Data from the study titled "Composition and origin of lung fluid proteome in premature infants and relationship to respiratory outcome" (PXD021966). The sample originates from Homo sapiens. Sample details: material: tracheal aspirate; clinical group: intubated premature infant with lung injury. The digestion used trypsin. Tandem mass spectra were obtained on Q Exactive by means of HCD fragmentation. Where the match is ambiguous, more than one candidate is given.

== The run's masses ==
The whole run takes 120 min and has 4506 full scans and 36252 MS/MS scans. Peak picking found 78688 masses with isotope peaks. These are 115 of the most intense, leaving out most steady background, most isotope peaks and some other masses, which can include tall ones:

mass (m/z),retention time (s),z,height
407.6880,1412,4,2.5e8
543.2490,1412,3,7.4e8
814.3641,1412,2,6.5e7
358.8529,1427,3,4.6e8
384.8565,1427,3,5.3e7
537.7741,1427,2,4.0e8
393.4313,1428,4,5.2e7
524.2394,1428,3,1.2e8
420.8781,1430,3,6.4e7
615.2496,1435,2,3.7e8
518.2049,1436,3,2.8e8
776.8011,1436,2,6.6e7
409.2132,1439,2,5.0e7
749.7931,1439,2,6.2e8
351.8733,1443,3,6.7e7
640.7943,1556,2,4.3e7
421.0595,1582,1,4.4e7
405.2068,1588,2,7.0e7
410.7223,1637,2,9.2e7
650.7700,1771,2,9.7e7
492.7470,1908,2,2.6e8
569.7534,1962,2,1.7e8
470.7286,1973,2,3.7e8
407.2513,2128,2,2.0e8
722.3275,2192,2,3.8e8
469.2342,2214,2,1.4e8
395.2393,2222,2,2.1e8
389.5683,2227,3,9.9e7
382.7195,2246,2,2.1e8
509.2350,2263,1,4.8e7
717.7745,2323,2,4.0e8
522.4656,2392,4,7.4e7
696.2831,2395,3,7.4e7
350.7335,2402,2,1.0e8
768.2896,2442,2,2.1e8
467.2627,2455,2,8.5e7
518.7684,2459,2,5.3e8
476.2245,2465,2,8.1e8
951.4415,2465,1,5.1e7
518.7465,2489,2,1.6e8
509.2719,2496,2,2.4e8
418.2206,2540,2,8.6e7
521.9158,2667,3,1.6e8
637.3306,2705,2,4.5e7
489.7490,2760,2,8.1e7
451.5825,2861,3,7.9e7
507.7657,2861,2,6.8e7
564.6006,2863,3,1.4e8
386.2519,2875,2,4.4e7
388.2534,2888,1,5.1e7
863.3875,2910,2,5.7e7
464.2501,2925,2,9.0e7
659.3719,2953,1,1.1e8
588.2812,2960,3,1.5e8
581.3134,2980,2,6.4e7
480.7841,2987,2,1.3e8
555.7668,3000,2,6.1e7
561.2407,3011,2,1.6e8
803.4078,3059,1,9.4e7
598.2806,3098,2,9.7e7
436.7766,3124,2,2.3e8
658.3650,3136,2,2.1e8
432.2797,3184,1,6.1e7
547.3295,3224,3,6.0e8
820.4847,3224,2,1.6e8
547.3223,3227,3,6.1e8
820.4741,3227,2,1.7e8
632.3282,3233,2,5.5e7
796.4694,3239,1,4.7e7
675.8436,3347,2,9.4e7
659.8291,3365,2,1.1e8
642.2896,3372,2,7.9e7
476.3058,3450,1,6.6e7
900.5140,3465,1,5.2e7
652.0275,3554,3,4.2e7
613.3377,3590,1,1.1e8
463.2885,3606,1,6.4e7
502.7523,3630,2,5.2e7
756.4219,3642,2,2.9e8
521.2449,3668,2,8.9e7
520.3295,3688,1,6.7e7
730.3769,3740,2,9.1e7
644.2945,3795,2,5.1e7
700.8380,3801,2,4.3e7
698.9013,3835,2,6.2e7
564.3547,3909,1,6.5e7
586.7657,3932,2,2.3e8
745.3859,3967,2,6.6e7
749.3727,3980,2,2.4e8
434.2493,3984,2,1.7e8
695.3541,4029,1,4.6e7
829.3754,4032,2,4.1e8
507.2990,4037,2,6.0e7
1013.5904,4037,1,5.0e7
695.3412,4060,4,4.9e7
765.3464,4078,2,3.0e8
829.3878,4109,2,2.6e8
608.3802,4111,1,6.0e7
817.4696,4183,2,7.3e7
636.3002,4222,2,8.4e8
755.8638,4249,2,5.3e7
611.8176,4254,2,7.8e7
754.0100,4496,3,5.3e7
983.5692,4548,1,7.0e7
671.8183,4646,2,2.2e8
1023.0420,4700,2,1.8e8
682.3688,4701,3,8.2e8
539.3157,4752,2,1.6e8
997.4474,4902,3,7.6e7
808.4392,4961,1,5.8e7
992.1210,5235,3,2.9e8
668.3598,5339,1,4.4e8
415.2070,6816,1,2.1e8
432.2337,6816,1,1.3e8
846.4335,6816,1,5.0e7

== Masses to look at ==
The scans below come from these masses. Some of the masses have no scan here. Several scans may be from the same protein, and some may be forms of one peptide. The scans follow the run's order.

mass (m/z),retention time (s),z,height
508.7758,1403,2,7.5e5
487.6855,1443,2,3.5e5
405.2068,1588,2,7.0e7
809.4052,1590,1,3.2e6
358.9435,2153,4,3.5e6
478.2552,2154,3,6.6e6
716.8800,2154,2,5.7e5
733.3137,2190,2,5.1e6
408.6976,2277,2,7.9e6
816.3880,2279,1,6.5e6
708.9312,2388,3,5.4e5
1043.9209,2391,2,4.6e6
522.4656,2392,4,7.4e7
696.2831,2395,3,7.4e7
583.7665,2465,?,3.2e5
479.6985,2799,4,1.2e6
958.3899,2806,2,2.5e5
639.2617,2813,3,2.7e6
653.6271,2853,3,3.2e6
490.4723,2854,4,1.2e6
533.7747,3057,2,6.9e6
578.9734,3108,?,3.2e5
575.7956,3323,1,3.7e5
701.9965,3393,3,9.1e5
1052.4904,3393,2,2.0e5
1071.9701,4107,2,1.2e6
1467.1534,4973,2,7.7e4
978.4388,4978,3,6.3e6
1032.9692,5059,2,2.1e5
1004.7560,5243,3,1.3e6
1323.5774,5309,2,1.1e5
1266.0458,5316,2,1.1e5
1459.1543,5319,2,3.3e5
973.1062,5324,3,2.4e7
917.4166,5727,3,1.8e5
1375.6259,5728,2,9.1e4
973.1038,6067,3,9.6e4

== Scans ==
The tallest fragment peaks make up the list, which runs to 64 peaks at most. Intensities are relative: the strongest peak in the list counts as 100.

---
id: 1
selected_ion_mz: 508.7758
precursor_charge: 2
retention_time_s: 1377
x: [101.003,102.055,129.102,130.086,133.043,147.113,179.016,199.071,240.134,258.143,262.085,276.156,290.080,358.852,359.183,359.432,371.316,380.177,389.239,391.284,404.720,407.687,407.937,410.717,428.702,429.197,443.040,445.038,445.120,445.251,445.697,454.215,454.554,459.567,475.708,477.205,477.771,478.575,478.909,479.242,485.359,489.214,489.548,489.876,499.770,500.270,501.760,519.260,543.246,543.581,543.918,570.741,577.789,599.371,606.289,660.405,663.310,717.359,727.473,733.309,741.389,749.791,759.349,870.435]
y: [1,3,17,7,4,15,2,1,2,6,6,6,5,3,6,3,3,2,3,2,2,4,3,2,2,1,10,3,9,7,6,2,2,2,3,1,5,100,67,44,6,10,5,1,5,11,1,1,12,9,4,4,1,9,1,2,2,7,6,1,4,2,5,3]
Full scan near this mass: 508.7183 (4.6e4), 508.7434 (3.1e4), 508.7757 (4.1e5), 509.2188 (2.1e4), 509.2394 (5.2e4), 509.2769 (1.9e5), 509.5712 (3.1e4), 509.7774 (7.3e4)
Proposed peptide: C(cam)EKPLLEK
Certainty: high, 98%
Source protein: Albumin (ALB, P02768)
Explained peaks: 147.113 -> y1, 276.156 -> y2, 389.239 -> y3, 599.371 -> y5, 727.473 -> y6, 290.080 -> b2, 741.389 -> b6, 870.435 -> b7, 129.102 -> y1-H2O, 130.086 -> y1-NH3, 258.143 -> y2-H2O, 133.043 -> a1, 262.085 -> a2, 499.770 -> prec-H2O++, 500.270 -> prec-NH3++, 102.055 -> Imm-E

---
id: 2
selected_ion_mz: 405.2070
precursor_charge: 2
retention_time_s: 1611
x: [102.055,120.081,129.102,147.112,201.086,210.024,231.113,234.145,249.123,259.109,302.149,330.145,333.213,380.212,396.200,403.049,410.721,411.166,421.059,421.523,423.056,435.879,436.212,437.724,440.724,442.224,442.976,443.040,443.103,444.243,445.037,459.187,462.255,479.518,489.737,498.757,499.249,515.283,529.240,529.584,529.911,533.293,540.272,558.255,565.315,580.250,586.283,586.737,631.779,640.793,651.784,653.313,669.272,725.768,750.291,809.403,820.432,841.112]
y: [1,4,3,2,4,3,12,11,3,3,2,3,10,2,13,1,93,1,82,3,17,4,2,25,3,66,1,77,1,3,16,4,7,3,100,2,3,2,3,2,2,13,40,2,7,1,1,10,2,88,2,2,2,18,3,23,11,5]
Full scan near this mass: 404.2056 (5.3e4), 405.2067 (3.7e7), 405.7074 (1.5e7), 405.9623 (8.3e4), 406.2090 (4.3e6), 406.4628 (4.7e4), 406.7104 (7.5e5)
Proposed peptide: EFAEVSK
Certainty: fairly high, 90%
Source protein: Albumin (ALB, P02768)
Explained peaks: 147.112 -> y1, 234.145 -> y2, 333.213 -> y3, 462.255 -> y4, 533.293 -> y5, 129.102 -> y1-H2O, 444.243 -> y4-H2O, 515.283 -> y5-H2O, 259.109 -> b2-H2O, 330.145 -> b3-H2O, 459.187 -> b4-H2O, 558.255 -> b5-H2O, 102.055 -> a1, 249.123 -> a2, 396.200 -> prec-H2O++, 809.403 -> prec, 120.081 -> Imm-F

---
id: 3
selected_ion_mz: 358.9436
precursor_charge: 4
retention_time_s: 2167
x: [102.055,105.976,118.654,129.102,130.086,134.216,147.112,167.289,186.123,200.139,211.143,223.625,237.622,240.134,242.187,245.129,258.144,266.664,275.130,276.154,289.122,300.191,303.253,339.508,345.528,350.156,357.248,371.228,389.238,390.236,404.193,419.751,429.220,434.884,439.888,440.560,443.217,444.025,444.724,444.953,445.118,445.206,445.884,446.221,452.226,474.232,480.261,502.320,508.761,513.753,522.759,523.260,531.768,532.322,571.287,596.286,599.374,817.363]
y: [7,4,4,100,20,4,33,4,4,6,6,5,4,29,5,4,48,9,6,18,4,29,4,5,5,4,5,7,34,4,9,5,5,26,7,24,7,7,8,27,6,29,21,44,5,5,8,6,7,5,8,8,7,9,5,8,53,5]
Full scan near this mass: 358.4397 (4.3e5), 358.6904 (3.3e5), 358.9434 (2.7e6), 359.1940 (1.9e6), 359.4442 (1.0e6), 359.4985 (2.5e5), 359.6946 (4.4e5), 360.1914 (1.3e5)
Relative to scan 1, the neutral mass is about 416.21 Da heavier. Recurring here: scan 1's y1, y2, y3 and y5.
Proposed peptide: LKECCEKPLLEK
Certainty: high, 99%
Source protein: Albumin (ALB, P02768)
Explained peaks: 147.112 -> y1, 276.154 -> y2, 389.238 -> y3, 502.320 -> y4, 599.374 -> y5, 300.191 -> y5++, 480.261 -> y8++, 531.768 -> y9++, 596.286 -> y10++, 440.560 -> y11+++, 242.187 -> b2, 371.228 -> b3, 474.232 -> b4, 237.622 -> b4++, 289.122 -> b5++, 522.759 -> b9++, 129.102 -> y1-H2O, 130.086 -> y1-NH3, 258.144 -> y2-H2O, 419.751 -> y7-H2O++, 523.260 -> y9-NH3++, 817.363 -> b7-NH3, 513.753 -> b9-H2O++, 211.143 -> int. PL, 102.055 -> Imm-E

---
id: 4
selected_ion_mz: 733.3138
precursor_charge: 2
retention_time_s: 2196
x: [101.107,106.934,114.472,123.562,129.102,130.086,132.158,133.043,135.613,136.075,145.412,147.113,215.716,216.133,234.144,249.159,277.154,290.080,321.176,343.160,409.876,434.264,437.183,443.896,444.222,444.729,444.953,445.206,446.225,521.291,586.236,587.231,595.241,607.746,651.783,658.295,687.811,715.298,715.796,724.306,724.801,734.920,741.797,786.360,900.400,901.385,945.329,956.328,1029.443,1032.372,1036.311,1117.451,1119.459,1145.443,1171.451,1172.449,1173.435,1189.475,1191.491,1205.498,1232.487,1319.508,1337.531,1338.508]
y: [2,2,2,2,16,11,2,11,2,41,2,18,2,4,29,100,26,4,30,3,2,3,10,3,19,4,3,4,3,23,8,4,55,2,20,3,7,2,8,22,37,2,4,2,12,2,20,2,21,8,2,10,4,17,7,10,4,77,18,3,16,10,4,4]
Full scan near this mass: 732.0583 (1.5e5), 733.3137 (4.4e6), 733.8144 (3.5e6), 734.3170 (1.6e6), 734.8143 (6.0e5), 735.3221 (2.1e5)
Proposed peptide: YIC(cam)ENQDSISSK, carrying a sodium ion in place of a proton (+21.982 Da) at an undetermined site
Certainty: fairly high, 90%
Source protein: Albumin (ALB, P02768)
Explained peaks: 147.113 -> y1, 234.144 -> y2, 321.176 -> y3, 434.264 -> y4, 521.291 -> y5, 658.295 -> y6, 786.360 -> y7, 900.400 -> y8, 1029.443 -> y9, 1189.475 -> y10, 595.241 -> y10++, 651.783 -> y11++, 277.154 -> b2, 437.183 -> b3, 945.329 -> b7, 1032.372 -> b8, 1145.443 -> b9, 1232.487 -> b10, 1319.508 -> b11, 129.102 -> y1-H2O, 130.086 -> y1-NH3, 216.133 -> y2-H2O, 1171.451 -> y10-H2O, 1172.449 -> y10-NH3, 586.236 -> y10-H2O++, 249.159 -> a2, 1117.451 -> a9, 724.306 -> prec-H2O++, 724.801 -> prec-NH3++, 290.080 -> int. C(cam)E, 101.107 -> Imm-K, 133.043 -> Imm-C(cam), 136.075 -> Imm-Y

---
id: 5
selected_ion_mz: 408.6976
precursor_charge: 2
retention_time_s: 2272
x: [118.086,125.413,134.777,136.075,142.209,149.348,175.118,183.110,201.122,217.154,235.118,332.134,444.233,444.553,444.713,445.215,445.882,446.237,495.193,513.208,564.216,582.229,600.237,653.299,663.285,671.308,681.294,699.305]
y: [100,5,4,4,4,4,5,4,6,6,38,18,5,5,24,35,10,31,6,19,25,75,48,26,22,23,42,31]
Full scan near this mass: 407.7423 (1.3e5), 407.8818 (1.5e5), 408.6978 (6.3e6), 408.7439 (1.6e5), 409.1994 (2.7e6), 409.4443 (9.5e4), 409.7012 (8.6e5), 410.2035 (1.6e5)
Proposed peptide: HPDYSVV
Certainty: fairly high, 95%
Source protein: Albumin (ALB, P02768)
Explained peaks: 118.086 -> y1, 217.154 -> y2, 235.118 -> b2, 513.208 -> b4, 600.237 -> b5, 699.305 -> b6, 332.134 -> b3-H2O, 495.193 -> b4-H2O, 582.229 -> b5-H2O, 681.294 -> b6-H2O, 671.308 -> a6, 136.075 -> Imm-Y

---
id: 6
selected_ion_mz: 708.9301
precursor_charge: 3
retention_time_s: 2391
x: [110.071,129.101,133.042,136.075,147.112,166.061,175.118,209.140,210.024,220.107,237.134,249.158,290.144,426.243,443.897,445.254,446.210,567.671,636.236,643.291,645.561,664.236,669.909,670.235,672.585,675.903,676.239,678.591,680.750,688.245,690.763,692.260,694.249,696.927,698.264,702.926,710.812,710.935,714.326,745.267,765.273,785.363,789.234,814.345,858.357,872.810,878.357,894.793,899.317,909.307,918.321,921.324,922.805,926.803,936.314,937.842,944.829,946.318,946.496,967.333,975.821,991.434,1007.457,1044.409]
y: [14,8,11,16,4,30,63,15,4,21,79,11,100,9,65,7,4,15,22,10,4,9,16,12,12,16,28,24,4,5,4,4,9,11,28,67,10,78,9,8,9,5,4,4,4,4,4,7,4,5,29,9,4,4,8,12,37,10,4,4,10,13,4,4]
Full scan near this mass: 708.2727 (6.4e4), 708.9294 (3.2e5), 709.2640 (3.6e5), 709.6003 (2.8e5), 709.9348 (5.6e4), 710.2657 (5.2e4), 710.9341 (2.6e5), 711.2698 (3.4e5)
Proposed peptide: VHTEC(cam)C(cam)HGDLLEC(cam)ADDR with a calcium ion in place of two protons (+37.947 Da) (unlocalised)
Certainty: low, 40%
Source protein: Albumin (ALB, P02768), if the peptide is right
Explained peaks: 175.118 -> y1, 290.144 -> y2, 636.236 -> y5, 765.273 -> y6, 878.357 -> y7, 991.434 -> y8, 944.829 -> y15++, 675.903 -> y16+++, 237.134 -> b2, 567.671 -> b9++, 680.750 -> b11++, 745.267 -> b12++, 918.321 -> b15++, 975.821 -> b16++, 936.314 -> y15-NH3++, 909.307 -> b15-H2O++, 209.140 -> a2, 702.926 -> prec-H2O+++, 110.071 -> Imm-H, 133.042 -> Imm-C(cam), 676.239 -> y16+++ M+1

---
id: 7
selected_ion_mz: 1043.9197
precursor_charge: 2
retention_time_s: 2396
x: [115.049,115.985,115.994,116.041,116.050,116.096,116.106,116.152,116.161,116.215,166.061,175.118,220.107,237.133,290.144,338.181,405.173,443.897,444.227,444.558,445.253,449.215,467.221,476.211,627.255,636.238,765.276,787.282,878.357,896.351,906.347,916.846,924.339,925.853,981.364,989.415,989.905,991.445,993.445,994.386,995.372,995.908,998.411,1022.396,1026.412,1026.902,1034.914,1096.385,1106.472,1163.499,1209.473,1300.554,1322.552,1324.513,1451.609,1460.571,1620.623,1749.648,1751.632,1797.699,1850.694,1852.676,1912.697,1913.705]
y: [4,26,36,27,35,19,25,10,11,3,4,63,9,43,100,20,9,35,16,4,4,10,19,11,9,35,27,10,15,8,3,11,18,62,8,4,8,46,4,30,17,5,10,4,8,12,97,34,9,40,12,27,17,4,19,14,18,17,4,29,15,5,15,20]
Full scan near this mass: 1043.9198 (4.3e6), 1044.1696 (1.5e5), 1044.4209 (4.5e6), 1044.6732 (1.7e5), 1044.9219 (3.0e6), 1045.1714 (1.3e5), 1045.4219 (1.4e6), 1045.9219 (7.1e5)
Proposed peptide: VHTEC(cam)C(cam)HGDLLEC(cam)ADDR
Certainty: high, 99%
Source protein: Albumin (ALB, P02768)
Explained peaks: 175.118 -> y1, 290.144 -> y2, 405.173 -> y3, 476.211 -> y4, 636.238 -> y5, 765.276 -> y6, 878.357 -> y7, 991.445 -> y8, 1106.472 -> y9, 1163.499 -> y10, 1300.554 -> y11, 1460.571 -> y12, 1620.623 -> y13, 1749.648 -> y14, 1850.694 -> y15, 925.853 -> y15++, 994.386 -> y16++, 237.133 -> b2, 338.181 -> b3, 467.221 -> b4, 627.255 -> b5, 787.282 -> b6, 924.339 -> b7, 981.364 -> b8, 1096.385 -> b9, 1209.473 -> b10, 1322.552 -> b11, 1451.609 -> b12, 1797.699 -> b15, 1912.697 -> b16, 916.846 -> y15-H2O++, 449.215 -> b4-H2O, 896.351 -> a7, 1034.914 -> prec-H2O++, 1913.705 -> b16 M+1

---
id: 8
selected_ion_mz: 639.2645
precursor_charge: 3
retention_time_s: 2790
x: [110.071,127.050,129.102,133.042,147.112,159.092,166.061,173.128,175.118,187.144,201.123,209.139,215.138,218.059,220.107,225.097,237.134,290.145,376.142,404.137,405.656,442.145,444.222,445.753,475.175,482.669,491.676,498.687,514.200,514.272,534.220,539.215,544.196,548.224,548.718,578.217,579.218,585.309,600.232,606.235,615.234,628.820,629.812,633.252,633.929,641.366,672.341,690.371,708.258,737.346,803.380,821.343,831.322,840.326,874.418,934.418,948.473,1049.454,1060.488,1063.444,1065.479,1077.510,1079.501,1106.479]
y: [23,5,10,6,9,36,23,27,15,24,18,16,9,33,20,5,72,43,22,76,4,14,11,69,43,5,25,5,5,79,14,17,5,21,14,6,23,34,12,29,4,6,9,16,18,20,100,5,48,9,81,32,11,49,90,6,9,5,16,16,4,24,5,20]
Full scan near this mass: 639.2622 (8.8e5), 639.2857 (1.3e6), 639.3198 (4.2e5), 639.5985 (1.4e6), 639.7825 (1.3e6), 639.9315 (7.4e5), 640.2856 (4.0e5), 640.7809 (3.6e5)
Relative to scan 7, the neutral mass is about 171.05 Da lighter. Recurring here: that scan's b2, y1 and y2. Moved by the same mass, divided by the ion's charge: that scan's y15++ to 840.326.
Proposed peptide: VHTECCHGDLLECADDR
Certainty: high, 99%
Source protein: Albumin (ALB, P02768)
Explained peaks: 175.118 -> y1, 290.145 -> y2, 579.218 -> y5, 708.258 -> y6, 821.343 -> y7, 934.418 -> y8, 1049.454 -> y9, 1106.479 -> y10, 840.326 -> y15++, 606.235 -> y16+++, 237.134 -> b2, 405.656 -> b7++, 491.676 -> b9++, 548.224 -> b10++, 831.322 -> y15-H2O++, 482.669 -> b9-H2O++, 539.215 -> b10-H2O++, 209.139 -> a2, 633.252 -> prec-H2O+++, 110.071 -> Imm-H

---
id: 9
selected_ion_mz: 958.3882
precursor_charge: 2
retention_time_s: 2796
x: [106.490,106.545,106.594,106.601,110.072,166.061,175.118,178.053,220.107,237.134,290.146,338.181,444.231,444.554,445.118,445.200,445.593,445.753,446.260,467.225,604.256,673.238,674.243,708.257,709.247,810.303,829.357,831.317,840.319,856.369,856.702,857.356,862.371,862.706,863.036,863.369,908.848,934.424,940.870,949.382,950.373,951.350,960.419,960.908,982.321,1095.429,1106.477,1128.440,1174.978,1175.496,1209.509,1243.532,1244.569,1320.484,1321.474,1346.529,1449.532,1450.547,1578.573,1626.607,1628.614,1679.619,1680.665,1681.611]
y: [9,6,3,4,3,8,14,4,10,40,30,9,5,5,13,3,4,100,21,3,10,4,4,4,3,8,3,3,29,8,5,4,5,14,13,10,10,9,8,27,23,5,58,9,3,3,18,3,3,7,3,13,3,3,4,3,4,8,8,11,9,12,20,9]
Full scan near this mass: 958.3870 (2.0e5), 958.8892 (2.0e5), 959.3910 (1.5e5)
The same neutral mass as scan 8, in a different charge state and at about the same time. Shared peaks include that scan's b2, y1, y2, y6, y8, y10 and y15++.
Proposed peptide: VHTECCHGDLLECADDR
Certainty: high, 99%
Source protein: Albumin (ALB, P02768)
Explained peaks: 175.118 -> y1, 290.146 -> y2, 708.257 -> y6, 934.424 -> y8, 1106.477 -> y10, 1243.532 -> y11, 1346.529 -> y12, 1449.532 -> y13, 1578.573 -> y14, 1679.619 -> y15, 840.319 -> y15++, 908.848 -> y16++, 237.134 -> b2, 338.181 -> b3, 467.225 -> b4, 673.238 -> b6, 810.303 -> b7, 1095.429 -> b10, 1626.607 -> b15, 831.317 -> y15-H2O++, 949.382 -> prec-H2O++, 110.072 -> Imm-H

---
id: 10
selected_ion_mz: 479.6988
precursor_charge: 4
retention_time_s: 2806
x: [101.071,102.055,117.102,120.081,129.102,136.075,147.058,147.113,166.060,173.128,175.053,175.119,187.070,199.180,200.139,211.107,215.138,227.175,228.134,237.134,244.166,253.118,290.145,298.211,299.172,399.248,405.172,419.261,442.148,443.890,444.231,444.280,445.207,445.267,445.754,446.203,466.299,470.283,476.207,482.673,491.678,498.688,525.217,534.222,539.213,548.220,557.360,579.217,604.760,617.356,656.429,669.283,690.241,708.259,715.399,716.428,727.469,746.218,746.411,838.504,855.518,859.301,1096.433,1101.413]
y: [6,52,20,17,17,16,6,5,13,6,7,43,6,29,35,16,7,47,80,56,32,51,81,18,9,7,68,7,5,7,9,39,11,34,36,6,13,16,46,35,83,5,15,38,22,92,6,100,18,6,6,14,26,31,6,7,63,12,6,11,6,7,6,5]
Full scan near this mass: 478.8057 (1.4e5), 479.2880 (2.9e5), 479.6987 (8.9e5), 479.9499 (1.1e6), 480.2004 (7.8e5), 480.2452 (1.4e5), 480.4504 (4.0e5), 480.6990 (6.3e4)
The same neutral mass as scan 9, at another charge and at about the same time. Shared peaks include scan 9's b2, y1, y2 and y6.
Proposed peptide: VHTECCHGDLLECADDR
Certainty: high, 99%
Source protein: Albumin (ALB, P02768)
Explained peaks: 175.119 -> y1, 290.145 -> y2, 405.172 -> y3, 476.207 -> y4, 579.217 -> y5, 708.259 -> y6, 237.134 -> b2, 491.678 -> b9++, 548.220 -> b10++, 604.760 -> b11++, 669.283 -> b12++, 482.673 -> b9-H2O++, 539.213 -> b10-H2O++, 147.058 -> int. CA-CO, 175.053 -> int. CA, 187.070 -> int. AD, 199.180 -> int. LL-CO, 227.175 -> int. LL, 102.055 -> Imm-E

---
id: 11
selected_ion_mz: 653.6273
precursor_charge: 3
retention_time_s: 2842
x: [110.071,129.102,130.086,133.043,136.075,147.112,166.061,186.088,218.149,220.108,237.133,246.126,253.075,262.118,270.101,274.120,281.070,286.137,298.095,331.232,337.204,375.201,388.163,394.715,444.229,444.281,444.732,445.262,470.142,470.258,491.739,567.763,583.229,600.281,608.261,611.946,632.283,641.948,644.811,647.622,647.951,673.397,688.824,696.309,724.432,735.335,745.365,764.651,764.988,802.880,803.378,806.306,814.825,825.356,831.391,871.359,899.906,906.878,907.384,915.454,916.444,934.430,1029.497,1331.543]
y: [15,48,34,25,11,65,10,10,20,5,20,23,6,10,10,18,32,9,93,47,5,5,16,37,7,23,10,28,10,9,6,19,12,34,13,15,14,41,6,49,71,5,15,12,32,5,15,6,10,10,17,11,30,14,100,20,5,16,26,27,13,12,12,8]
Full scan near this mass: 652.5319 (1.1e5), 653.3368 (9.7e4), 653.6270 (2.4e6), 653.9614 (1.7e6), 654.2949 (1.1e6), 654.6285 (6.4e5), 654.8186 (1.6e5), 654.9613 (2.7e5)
Proposed peptide: C(cam)HGDLLEC(cam)ADDRADLAK
Certainty: high, 99%
Source protein: Albumin (ALB, P02768)
Explained peaks: 147.112 -> y1, 218.149 -> y2, 331.232 -> y3, 673.397 -> y6, 337.204 -> y6++, 394.715 -> y7++, 567.763 -> y10++, 632.283 -> y11++, 688.824 -> y12++, 745.365 -> y13++, 802.880 -> y14++, 831.391 -> y15++, 600.281 -> y16+++, 298.095 -> b2, 470.142 -> b4, 583.229 -> b5, 696.309 -> b6, 825.356 -> b7, 814.825 -> b14++, 871.359 -> b15++, 906.878 -> b16++, 129.102 -> y1-H2O, 130.086 -> y1-NH3, 806.306 -> b14-NH3++, 133.043 -> a1, 270.101 -> a2, 647.622 -> prec-H2O+++, 647.951 -> prec-NH3+++, 286.137 -> int. GDL, 110.071 -> Imm-H, 803.378 -> y14++ M+1, 907.384 -> b16++ M+1

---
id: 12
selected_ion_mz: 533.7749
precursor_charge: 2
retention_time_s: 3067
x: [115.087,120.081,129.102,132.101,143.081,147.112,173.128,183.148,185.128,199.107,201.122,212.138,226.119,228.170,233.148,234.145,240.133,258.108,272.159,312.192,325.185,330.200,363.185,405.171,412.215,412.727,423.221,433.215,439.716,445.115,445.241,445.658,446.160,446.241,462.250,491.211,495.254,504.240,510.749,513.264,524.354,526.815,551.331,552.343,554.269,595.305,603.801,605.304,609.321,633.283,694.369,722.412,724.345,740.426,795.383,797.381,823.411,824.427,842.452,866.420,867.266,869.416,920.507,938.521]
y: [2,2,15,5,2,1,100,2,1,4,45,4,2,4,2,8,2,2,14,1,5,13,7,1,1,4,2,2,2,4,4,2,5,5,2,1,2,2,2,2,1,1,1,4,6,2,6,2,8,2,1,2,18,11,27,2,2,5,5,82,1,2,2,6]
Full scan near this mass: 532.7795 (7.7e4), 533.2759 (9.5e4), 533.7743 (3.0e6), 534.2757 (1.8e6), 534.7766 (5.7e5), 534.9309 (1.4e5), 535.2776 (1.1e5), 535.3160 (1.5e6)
Proposed peptide: SLAADFVESK
Certainty: high, 99%
Source protein: Albumin (ALB, P02768)
Explained peaks: 147.112 -> y1, 234.145 -> y2, 363.185 -> y3, 462.250 -> y4, 609.321 -> y5, 724.345 -> y6, 795.383 -> y7, 866.420 -> y8, 201.122 -> b2, 272.159 -> b3, 129.102 -> y1-H2O, 325.185 -> b4-H2O, 173.128 -> a2, 115.087 -> int. AA-CO, 143.081 -> int. AA, 185.128 -> int. LA, 258.108 -> int. AAD, 491.211 -> int. DFVE, 120.081 -> Imm-F

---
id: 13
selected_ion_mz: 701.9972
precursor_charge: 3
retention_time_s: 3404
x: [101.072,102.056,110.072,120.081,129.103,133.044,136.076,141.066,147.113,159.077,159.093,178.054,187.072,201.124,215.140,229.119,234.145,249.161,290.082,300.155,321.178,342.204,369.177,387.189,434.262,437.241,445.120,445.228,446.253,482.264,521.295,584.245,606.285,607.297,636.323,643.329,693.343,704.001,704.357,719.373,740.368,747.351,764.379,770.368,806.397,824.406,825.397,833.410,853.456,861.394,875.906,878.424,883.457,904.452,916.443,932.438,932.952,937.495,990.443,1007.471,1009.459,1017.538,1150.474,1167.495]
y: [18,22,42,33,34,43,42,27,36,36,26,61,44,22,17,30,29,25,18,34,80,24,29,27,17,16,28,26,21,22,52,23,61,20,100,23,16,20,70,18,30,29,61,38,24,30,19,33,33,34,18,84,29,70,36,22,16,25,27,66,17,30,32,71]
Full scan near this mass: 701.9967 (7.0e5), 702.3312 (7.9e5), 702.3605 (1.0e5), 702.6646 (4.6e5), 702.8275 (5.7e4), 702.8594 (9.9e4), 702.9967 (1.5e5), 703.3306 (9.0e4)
Against scan 4, this peptide measures about 638.36 Da heavier. Recurring here: that scan's y1, y2, y3, y4 and y5.
Proposed peptide: ADLAK(hex)YIC(cam)ENQDSISSK
Certainty: fairly high, 90%
Source protein: Albumin (ALB, P02768)
Explained peaks: 147.113 -> y1, 234.145 -> y2, 321.178 -> y3, 434.262 -> y4, 521.295 -> y5, 636.323 -> y6, 764.379 -> y7, 878.424 -> y8, 1007.471 -> y9, 1167.495 -> y10, 187.072 -> b2, 300.155 -> b3, 824.406 -> b6, 937.495 -> b7, 129.103 -> y1-H2O, 747.351 -> y7-NH3, 861.394 -> y8-NH3, 990.443 -> y9-NH3, 1150.474 -> y10-NH3, 643.329 -> b5-H2O, 806.397 -> b6-H2O, 159.077 -> a2, 201.124 -> int. SI, 229.119 -> int. DL, 290.082 -> int. C(cam)E, 101.072 -> Imm-Q, 102.056 -> Imm-E, 133.044 -> Imm-C(cam), 136.076 -> Imm-Y

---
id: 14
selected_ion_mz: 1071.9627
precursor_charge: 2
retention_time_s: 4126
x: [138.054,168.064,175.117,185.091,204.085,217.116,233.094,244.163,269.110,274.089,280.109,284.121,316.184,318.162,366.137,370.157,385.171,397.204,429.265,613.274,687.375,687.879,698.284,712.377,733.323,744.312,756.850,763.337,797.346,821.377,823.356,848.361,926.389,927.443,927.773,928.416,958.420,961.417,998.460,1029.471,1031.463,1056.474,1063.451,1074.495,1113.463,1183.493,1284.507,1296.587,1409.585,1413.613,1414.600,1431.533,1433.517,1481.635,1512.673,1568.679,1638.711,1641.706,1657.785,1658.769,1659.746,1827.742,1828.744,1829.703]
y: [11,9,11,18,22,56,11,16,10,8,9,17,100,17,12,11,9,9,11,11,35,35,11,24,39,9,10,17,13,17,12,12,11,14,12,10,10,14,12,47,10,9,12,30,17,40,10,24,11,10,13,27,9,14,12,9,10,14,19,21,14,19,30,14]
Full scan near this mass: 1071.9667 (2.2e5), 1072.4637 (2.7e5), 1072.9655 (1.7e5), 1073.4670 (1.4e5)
Proposed peptide: SHC(cam)IAEVENDEM(ox)PADLPSL
Certainty: fairly high, 90%
Source protein: Albumin (ALB, P02768)
Explained peaks: 316.184 -> y3, 429.265 -> y4, 712.377 -> y7, 698.284 -> b6, 797.346 -> b7, 926.389 -> b8, 1284.507 -> b11, 1431.533 -> b12, 1827.742 -> b16, 1063.451 -> prec-NH3++, 284.121 -> int. PAD, 397.204 -> int. PADL, 1828.744 -> b16 M+1

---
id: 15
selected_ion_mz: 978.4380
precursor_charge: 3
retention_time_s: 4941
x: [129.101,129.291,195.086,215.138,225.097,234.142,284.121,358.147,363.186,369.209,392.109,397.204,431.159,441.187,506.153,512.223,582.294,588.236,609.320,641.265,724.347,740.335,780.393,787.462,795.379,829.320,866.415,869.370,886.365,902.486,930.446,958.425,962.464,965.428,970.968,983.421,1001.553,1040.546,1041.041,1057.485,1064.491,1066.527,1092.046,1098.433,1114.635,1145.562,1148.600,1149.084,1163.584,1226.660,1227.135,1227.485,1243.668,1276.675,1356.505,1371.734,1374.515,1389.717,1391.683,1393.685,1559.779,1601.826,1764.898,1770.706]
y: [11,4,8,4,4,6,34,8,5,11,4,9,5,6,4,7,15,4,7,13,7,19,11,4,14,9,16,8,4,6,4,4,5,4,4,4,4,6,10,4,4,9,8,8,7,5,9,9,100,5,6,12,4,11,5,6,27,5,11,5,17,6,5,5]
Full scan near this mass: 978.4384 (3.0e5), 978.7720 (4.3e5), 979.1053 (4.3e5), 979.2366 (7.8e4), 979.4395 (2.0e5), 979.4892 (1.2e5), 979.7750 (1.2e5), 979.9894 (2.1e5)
Against scan 12, the neutral mass is about 1866.76 Da heavier. Recurring here: scan 12's y2, y3, y5, y6, y7 and y8.
Proposed peptide: SHCIAEVENDEM(ox)PADLPSLAADFVESK
Certainty: high, 99%
Source protein: Albumin (ALB, P02768)
Explained peaks: 234.142 -> y2, 363.186 -> y3, 609.320 -> y5, 724.347 -> y6, 795.379 -> y7, 866.415 -> y8, 1066.527 -> y10, 1163.584 -> y11, 582.294 -> y11++, 1276.675 -> y12, 1391.683 -> y13, 1559.779 -> y15, 780.393 -> y15++, 225.097 -> b2, 441.187 -> b4, 512.223 -> b5, 641.265 -> b6, 740.335 -> b7, 869.370 -> b8, 983.421 -> b9, 1098.433 -> b10, 1227.485 -> b11, 1374.515 -> b12, 829.320 -> b15++, 1770.706 -> b16, 129.101 -> y1-H2O, 962.464 -> y9-NH3, 1145.562 -> y11-H2O, 1356.505 -> b12-H2O, 284.121 -> int. PAD, 369.209 -> int. PSLA, 392.109 -> int. DEM(ox), 397.204 -> int. PADL, 431.159 -> int. M(ox)PAD, 506.153 -> int. NDEM(ox)

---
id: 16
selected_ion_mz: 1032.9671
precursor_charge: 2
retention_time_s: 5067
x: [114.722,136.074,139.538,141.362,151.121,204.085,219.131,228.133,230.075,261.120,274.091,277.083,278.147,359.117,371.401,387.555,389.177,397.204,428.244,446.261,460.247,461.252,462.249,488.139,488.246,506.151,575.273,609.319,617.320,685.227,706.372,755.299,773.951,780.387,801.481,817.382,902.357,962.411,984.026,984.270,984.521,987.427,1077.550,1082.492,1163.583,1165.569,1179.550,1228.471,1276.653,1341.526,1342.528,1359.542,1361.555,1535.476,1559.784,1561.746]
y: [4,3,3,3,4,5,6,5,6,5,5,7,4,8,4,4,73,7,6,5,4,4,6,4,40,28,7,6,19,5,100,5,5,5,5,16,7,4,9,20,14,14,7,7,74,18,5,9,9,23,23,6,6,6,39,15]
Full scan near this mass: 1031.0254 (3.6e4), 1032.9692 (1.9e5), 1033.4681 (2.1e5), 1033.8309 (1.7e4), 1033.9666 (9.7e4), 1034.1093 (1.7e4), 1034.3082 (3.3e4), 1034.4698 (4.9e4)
Against scan 15, the neutral mass is about 868.37 Da lighter. Shared peaks include that scan's y5, y11, y15 and y15++. Moved by the same mass: scan 15's b11 to 359.117 (b3 here), b12 to 506.151 (b4 here).
Proposed peptide: NDEM(ox)PADLPSLAADFVESK
Certainty: fairly high, 90%
Source protein: Albumin (ALB, P02768)
Explained peaks: 462.249 -> y4, 609.319 -> y5, 1163.583 -> y11, 1559.784 -> y15, 780.387 -> y15++, 230.075 -> b2, 359.117 -> b3, 506.151 -> b4, 902.357 -> b8, 488.139 -> b4-H2O, 397.204 -> int. PADL

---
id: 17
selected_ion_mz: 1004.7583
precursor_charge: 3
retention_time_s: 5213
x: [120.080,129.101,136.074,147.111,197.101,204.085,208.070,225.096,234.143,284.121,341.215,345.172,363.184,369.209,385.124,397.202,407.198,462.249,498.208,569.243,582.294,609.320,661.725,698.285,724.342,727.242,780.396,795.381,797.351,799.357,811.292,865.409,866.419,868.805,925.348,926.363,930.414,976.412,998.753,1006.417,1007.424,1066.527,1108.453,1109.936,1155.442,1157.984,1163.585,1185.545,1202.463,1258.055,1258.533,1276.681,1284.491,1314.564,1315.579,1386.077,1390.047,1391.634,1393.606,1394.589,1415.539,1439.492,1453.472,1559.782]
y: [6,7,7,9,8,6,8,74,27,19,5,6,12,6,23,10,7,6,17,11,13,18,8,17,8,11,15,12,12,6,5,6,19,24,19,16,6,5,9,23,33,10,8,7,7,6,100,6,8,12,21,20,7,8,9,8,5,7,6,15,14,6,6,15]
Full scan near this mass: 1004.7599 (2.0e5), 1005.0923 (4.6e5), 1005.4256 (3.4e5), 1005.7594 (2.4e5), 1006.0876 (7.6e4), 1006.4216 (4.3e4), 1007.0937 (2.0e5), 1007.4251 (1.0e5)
Compared with scan 15, the neutral mass is about 78.96 Da heavier. Recurring here: scan 15's y7, y8, y10, y11, y11++, y12, y15 and y15++. Moved by the same mass, divided by the ion's charge: that scan's b12 to 1453.472, b15++ to 868.805.
Proposed peptide: SHC(cam)IAEVENDEMPADLPSLAADFVESK plus a calcium ion in place of two protons (+37.947 Da), site not determined
Certainty: fairly high, 90%
Source protein: Albumin (ALB, P02768)
Explained peaks: 147.111 -> y1, 234.143 -> y2, 363.184 -> y3, 462.249 -> y4, 609.320 -> y5, 724.342 -> y6, 795.381 -> y7, 866.419 -> y8, 1066.527 -> y10, 1163.585 -> y11, 582.294 -> y11++, 1276.681 -> y12, 1559.782 -> y15, 780.396 -> y15++, 1108.453 -> y20++, 1157.984 -> y21++, 1314.564 -> y24++, 1394.589 -> y25++, 225.096 -> b2, 385.124 -> b3, 498.208 -> b4, 569.243 -> b5, 698.285 -> b6, 797.351 -> b7, 661.725 -> b11++, 1453.472 -> b12, 727.242 -> b12++, 811.292 -> b14++, 868.805 -> b15++, 925.348 -> b16++, 1202.463 -> b22++, 129.101 -> y1-H2O, 345.172 -> y3-H2O, 1386.077 -> y25-NH3++, 197.101 -> a2, 998.753 -> prec-H2O+++, 284.121 -> int. PAD, 369.209 -> int. PSLA, 397.202 -> int. PADL, 120.080 -> Imm-F

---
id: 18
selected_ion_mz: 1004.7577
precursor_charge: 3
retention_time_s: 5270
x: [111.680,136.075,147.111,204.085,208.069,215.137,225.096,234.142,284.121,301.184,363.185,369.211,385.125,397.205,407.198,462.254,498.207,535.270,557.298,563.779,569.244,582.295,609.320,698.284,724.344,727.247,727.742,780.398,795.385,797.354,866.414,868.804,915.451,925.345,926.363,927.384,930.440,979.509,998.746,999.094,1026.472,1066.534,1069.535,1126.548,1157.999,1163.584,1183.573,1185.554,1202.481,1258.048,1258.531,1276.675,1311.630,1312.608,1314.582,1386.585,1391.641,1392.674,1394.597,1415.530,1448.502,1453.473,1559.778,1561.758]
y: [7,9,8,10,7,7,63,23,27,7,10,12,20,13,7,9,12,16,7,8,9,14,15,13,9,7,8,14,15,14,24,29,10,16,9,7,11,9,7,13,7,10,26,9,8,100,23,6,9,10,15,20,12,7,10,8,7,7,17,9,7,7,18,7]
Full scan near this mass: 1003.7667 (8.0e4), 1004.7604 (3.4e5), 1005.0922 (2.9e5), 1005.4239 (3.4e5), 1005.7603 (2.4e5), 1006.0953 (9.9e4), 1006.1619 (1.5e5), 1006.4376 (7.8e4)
Same precursor as scan 17. A modification may sit on another residue here, which would move the fragments between the two sites. Shared peaks include that scan's y11, y11++, y12, y15, y15++, y21++, y24++ and y25++.
Proposed peptide: SHC(cam)IAEVENDEMPADLPSLAADFVESK + a calcium ion in place of two protons (+37.947 Da) (site open)
Certainty: fairly high, 90%
Source protein: Albumin (ALB, P02768)
Explained peaks: 147.111 -> y1, 234.142 -> y2, 363.185 -> y3, 462.254 -> y4, 609.320 -> y5, 724.344 -> y6, 795.385 -> y7, 866.414 -> y8, 979.509 -> y9, 1066.534 -> y10, 1163.584 -> y11, 582.295 -> y11++, 1276.675 -> y12, 1559.778 -> y15, 780.398 -> y15++, 1157.999 -> y21++, 1258.048 -> y23++, 1314.582 -> y24++, 1394.597 -> y25++, 225.096 -> b2, 385.125 -> b3, 498.207 -> b4, 569.244 -> b5, 698.284 -> b6, 797.354 -> b7, 1453.473 -> b12, 727.247 -> b12++, 868.804 -> b15++, 925.345 -> b16++, 1202.481 -> b22++, 998.746 -> prec-H2O+++, 999.094 -> prec-NH3+++, 284.121 -> int. PAD, 369.211 -> int. PSLA, 397.205 -> int. PADL, 727.742 -> b12++ M+1

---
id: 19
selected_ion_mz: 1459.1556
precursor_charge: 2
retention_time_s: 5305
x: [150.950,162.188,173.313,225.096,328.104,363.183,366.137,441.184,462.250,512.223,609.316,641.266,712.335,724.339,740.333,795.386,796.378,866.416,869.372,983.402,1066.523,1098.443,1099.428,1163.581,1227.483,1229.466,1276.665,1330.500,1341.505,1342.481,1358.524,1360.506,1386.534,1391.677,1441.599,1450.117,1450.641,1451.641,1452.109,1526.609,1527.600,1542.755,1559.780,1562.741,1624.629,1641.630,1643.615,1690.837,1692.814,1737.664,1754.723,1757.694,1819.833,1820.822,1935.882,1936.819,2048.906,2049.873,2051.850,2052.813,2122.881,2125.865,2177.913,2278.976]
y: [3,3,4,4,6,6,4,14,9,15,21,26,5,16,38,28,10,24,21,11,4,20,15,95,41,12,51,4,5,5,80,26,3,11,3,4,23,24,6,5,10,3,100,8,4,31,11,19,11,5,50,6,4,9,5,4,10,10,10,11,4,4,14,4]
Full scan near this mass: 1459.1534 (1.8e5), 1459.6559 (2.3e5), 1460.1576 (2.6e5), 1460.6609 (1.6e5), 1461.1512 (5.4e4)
Against scan 15, the neutral mass is about 16.00 Da lighter. Recurring here: scan 15's y6, y7, y8, y10, y11, y12, y13 and y15. Shifted by that mass: scan 15's b12 to 1358.524, b16 to 1754.723.
Proposed peptide: SHCIAEVENDEMPADLPSLAADFVESK
Certainty: high, 99%
Source protein: Albumin (ALB, P02768)
Explained peaks: 363.183 -> y3, 462.250 -> y4, 609.316 -> y5, 724.339 -> y6, 795.386 -> y7, 866.416 -> y8, 1066.523 -> y10, 1163.581 -> y11, 1276.665 -> y12, 1391.677 -> y13, 1559.780 -> y15, 1690.837 -> y16, 2048.906 -> y19, 225.096 -> b2, 328.104 -> b3, 441.184 -> b4, 512.223 -> b5, 641.266 -> b6, 740.333 -> b7, 869.372 -> b8, 1098.443 -> b10, 1227.483 -> b11, 1358.524 -> b12, 1526.609 -> b14, 1641.630 -> b15, 1754.723 -> b16, 1542.755 -> y15-NH3, 1341.505 -> b12-NH3, 712.335 -> a7, 1450.641 -> prec-NH3++

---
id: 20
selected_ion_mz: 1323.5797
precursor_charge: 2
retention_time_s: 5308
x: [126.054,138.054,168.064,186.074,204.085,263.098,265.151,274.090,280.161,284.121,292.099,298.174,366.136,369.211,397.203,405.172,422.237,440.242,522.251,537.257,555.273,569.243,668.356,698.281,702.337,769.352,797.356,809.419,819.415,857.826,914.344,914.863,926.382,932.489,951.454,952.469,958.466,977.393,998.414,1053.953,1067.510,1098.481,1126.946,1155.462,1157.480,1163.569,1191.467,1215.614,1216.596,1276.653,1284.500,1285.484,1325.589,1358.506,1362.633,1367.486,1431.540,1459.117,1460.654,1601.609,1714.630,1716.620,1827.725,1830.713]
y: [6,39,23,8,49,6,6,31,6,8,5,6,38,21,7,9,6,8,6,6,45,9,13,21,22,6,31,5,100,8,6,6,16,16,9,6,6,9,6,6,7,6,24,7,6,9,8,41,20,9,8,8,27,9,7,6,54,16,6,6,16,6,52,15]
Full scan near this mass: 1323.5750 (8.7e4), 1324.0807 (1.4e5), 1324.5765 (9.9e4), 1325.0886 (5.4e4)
Relative to scan 14, this peptide measures about 503.23 Da heavier. Shared peaks include scan 14's b6, b7, b8, b11, b12 and b16. Shifted by that mass: scan 14's y3 to 819.415 (y8 here), y4 to 932.489 (y9 here), y7 to 1215.614 (y12 here).
Proposed peptide: SHC(cam)IAEVENDEM(ox)PADLPSLAADFV
Certainty: fairly high, 90%
Source protein: Albumin (ALB, P02768)
Explained peaks: 265.151 -> y2, 522.251 -> y5, 819.415 -> y8, 932.489 -> y9, 1215.614 -> y12, 1362.633 -> y13, 569.243 -> b5, 698.281 -> b6, 797.356 -> b7, 926.382 -> b8, 1155.462 -> b10, 1284.500 -> b11, 1431.540 -> b12, 1714.630 -> b15, 857.826 -> b15++, 1827.725 -> b16, 1098.481 -> b20++, 1053.953 -> b19-H2O++, 769.352 -> a7, 280.161 -> int. LPS-H2O, 284.121 -> int. PAD, 298.174 -> int. LPS, 369.211 -> int. PSLA, 397.203 -> int. PADL, 405.172 -> int. AADF, 440.242 -> int. PSLAA, 555.273 -> int. PSLAAD

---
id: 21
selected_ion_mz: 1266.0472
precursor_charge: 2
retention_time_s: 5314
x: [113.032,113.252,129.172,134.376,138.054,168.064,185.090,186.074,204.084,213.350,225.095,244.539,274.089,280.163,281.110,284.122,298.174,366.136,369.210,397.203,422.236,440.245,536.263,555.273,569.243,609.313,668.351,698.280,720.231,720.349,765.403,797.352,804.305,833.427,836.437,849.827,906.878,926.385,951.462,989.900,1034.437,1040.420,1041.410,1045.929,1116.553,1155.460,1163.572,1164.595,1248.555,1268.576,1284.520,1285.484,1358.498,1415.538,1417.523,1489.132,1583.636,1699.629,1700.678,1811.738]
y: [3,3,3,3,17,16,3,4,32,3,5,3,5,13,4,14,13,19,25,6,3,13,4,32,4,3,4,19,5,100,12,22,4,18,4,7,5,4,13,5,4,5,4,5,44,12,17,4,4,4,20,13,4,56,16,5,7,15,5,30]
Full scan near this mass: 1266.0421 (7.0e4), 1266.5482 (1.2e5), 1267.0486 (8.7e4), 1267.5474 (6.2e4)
Compared with scan 20, this peptide measures about 115.07 Da lighter. Recurring here: scan 20's b5, b6, b7, b8 and b10.
Proposed peptide: SHC(cam)IAEVENDEMPADLPSLAADF
Certainty: high, 99%
Source protein: Albumin (ALB, P02768)
Explained peaks: 281.110 -> y2, 536.263 -> y5, 720.349 -> y7, 833.427 -> y8, 1116.553 -> y11, 225.095 -> b2, 569.243 -> b5, 698.280 -> b6, 797.352 -> b7, 926.385 -> b8, 1155.460 -> b10, 1415.538 -> b12, 1583.636 -> b14, 849.827 -> b15++, 1811.738 -> b16, 989.900 -> b18-NH3++, 185.090 -> int. PS, 280.163 -> int. LPS-H2O, 284.122 -> int. PAD, 298.174 -> int. LPS, 369.210 -> int. PSLA, 397.203 -> int. PADL, 440.245 -> int. PSLAA, 555.273 -> int. PSLAAD

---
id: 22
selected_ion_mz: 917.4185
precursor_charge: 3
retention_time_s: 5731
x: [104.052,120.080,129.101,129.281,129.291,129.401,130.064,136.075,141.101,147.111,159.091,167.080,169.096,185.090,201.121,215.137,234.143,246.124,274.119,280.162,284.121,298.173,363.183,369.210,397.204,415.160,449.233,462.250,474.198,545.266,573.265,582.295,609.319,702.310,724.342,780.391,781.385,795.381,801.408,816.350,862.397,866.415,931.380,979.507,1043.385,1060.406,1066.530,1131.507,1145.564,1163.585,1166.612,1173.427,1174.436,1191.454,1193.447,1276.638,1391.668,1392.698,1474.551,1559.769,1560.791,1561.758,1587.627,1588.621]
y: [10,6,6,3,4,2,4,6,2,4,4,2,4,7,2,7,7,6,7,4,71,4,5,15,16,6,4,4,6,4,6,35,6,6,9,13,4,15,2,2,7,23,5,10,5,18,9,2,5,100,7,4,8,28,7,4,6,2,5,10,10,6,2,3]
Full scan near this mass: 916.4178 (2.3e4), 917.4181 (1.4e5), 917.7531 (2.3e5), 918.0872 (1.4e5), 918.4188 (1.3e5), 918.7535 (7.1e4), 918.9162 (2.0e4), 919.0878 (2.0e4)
Compared with scan 19, this peptide measures about 167.06 Da lighter. Recurring here: that scan's y4, y5, y6, y7, y8, y10, y11 and y15. Moved by the same mass: that scan's b4 to 274.119 (b2 here), b6 to 474.198 (b4 here), b7 to 573.265 (b5 here), b8 to 702.310 (b6 here), b10 to 931.380 (b8 here).
Proposed peptide: C(cam)IAEVENDEMPADLPSLAADFVESK
Certainty: high, 99%
Source protein: Albumin (ALB, P02768)
Explained peaks: 147.111 -> y1, 234.143 -> y2, 363.183 -> y3, 462.250 -> y4, 609.319 -> y5, 724.342 -> y6, 795.381 -> y7, 866.415 -> y8, 979.507 -> y9, 1066.530 -> y10, 1163.585 -> y11, 582.295 -> y11++, 1559.769 -> y15, 780.391 -> y15++, 274.119 -> b2, 474.198 -> b4, 573.265 -> b5, 702.310 -> b6, 816.350 -> b7, 931.380 -> b8, 1060.406 -> b9, 1191.454 -> b10, 1474.551 -> b13, 129.101 -> y1-H2O, 1145.564 -> y11-H2O, 1043.385 -> b9-NH3, 1174.436 -> b10-NH3, 246.124 -> a2, 545.266 -> a5, 141.101 -> int. PA-CO, 167.080 -> int. PS-H2O, 169.096 -> int. PA, 185.090 -> int. PS, 201.121 -> int. SL, 280.162 -> int. LPS-H2O, 284.121 -> int. PAD, 298.173 -> int. LPS, 369.210 -> int. PSLA, 397.204 -> int. PADL, 415.160 -> int. MPAD, 104.052 -> Imm-M, 120.080 -> Imm-F

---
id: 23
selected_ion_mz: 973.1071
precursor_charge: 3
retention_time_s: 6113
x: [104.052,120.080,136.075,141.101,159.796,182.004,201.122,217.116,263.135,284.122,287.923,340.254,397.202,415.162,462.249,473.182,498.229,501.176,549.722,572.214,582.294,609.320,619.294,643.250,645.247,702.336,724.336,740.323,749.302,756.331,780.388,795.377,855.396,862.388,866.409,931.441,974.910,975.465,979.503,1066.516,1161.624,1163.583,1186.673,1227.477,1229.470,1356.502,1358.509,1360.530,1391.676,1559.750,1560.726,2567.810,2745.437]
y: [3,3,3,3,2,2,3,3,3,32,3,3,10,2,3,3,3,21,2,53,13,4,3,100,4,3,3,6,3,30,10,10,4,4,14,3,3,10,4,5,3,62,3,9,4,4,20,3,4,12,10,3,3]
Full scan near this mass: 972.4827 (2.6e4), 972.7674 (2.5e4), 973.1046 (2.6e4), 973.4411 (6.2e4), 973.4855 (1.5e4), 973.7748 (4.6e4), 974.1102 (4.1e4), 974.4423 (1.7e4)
The same neutral mass as scan 19, at another charge, but 13 min later. Shared peaks include that scan's y5, y6, y7, y8, y10, y11, y13 and y15.
Proposed peptide: SHCIAEVENDEMPADLPSLAADFVESK
Certainty: fairly high, 90%
Source protein: Albumin (ALB, P02768)
Explained peaks: 462.249 -> y4, 609.320 -> y5, 724.336 -> y6, 795.377 -> y7, 866.409 -> y8, 979.503 -> y9, 1066.516 -> y10, 1163.583 -> y11, 582.294 -> y11++, 1391.676 -> y13, 1559.750 -> y15, 780.388 -> y15++, 740.323 -> b7, 549.722 -> b10++, 1227.477 -> b11, 1358.509 -> b12, 217.116 -> y2-NH3, 284.122 -> int. PAD, 397.202 -> int. PADL, 415.162 -> int. MPAD, 104.052 -> Imm-M, 120.080 -> Imm-F

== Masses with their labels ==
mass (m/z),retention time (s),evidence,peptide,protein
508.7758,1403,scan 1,C(cam)EKPLLEK,ALB
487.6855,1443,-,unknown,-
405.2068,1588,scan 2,EFAEVSK,ALB
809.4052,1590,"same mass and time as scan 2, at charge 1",EFAEVSK,ALB
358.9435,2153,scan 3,LKECCEKPLLEK,ALB
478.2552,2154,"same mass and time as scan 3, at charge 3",LKECCEKPLLEK,ALB
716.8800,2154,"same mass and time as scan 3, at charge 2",LKECCEKPLLEK,ALB
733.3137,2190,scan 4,"YIC(cam)ENQDSISSK plus a sodium ion in place of a proton (+21.982 Da), site not determined",ALB
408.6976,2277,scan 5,HPDYSVV,ALB
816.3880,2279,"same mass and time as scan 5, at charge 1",HPDYSVV,ALB
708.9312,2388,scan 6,"VHTEC(cam)C(cam)HGDLLEC(cam)ADDR plus a calcium ion in place of two protons (+37.947 Da), site not determined (only a guess)","ALB, if the peptide is right"
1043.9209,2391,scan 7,VHTEC(cam)C(cam)HGDLLEC(cam)ADDR,ALB
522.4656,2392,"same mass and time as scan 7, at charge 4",VHTEC(cam)C(cam)HGDLLEC(cam)ADDR,ALB
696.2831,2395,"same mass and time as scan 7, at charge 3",VHTEC(cam)C(cam)HGDLLEC(cam)ADDR,ALB
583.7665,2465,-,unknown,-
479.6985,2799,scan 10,VHTECCHGDLLECADDR,ALB
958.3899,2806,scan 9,VHTECCHGDLLECADDR,ALB
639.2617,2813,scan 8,VHTECCHGDLLECADDR,ALB
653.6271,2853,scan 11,C(cam)HGDLLEC(cam)ADDRADLAK,ALB
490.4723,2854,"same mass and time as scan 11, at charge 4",C(cam)HGDLLEC(cam)ADDRADLAK,ALB
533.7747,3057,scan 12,SLAADFVESK,ALB
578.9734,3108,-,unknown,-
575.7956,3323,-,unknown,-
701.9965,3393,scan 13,ADLAK(hex)YIC(cam)ENQDSISSK,ALB
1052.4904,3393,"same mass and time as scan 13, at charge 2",ADLAK(hex)YIC(cam)ENQDSISSK,ALB
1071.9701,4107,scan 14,SHC(cam)IAEVENDEM(ox)PADLPSL,ALB
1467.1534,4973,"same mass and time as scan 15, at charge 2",SHCIAEVENDEM(ox)PADLPSLAADFVESK,ALB
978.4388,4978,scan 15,SHCIAEVENDEM(ox)PADLPSLAADFVESK,ALB
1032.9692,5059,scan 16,NDEM(ox)PADLPSLAADFVESK,ALB
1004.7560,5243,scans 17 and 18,SHC(cam)IAEVENDEMPADLPSLAADFVESK + a calcium ion in place of two protons (+37.947 Da) (site open),ALB
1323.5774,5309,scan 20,SHC(cam)IAEVENDEM(ox)PADLPSLAADFV,ALB
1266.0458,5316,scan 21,SHC(cam)IAEVENDEMPADLPSLAADF,ALB
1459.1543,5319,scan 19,SHCIAEVENDEMPADLPSLAADFVESK,ALB
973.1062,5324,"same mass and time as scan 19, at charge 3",SHCIAEVENDEMPADLPSLAADFVESK,ALB
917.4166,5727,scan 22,C(cam)IAEVENDEMPADLPSLAADFVESK,ALB
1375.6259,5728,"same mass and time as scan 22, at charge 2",C(cam)IAEVENDEMPADLPSLAADFVESK,ALB
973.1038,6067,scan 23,SHCIAEVENDEMPADLPSLAADFVESK,ALB

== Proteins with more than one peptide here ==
- Scans 1, 2, 3, 4, 5, 7, 8, 9, 10, 11, 12, 13, 14, 15, 16, 17, 18, 19, 20, 21, 22 and 23: 15 peptides of Albumin (ALB, P02768). These scans cover residues 251-257, 265-337 and 362-368 of its 609 residues. Scan 6 may belong here too.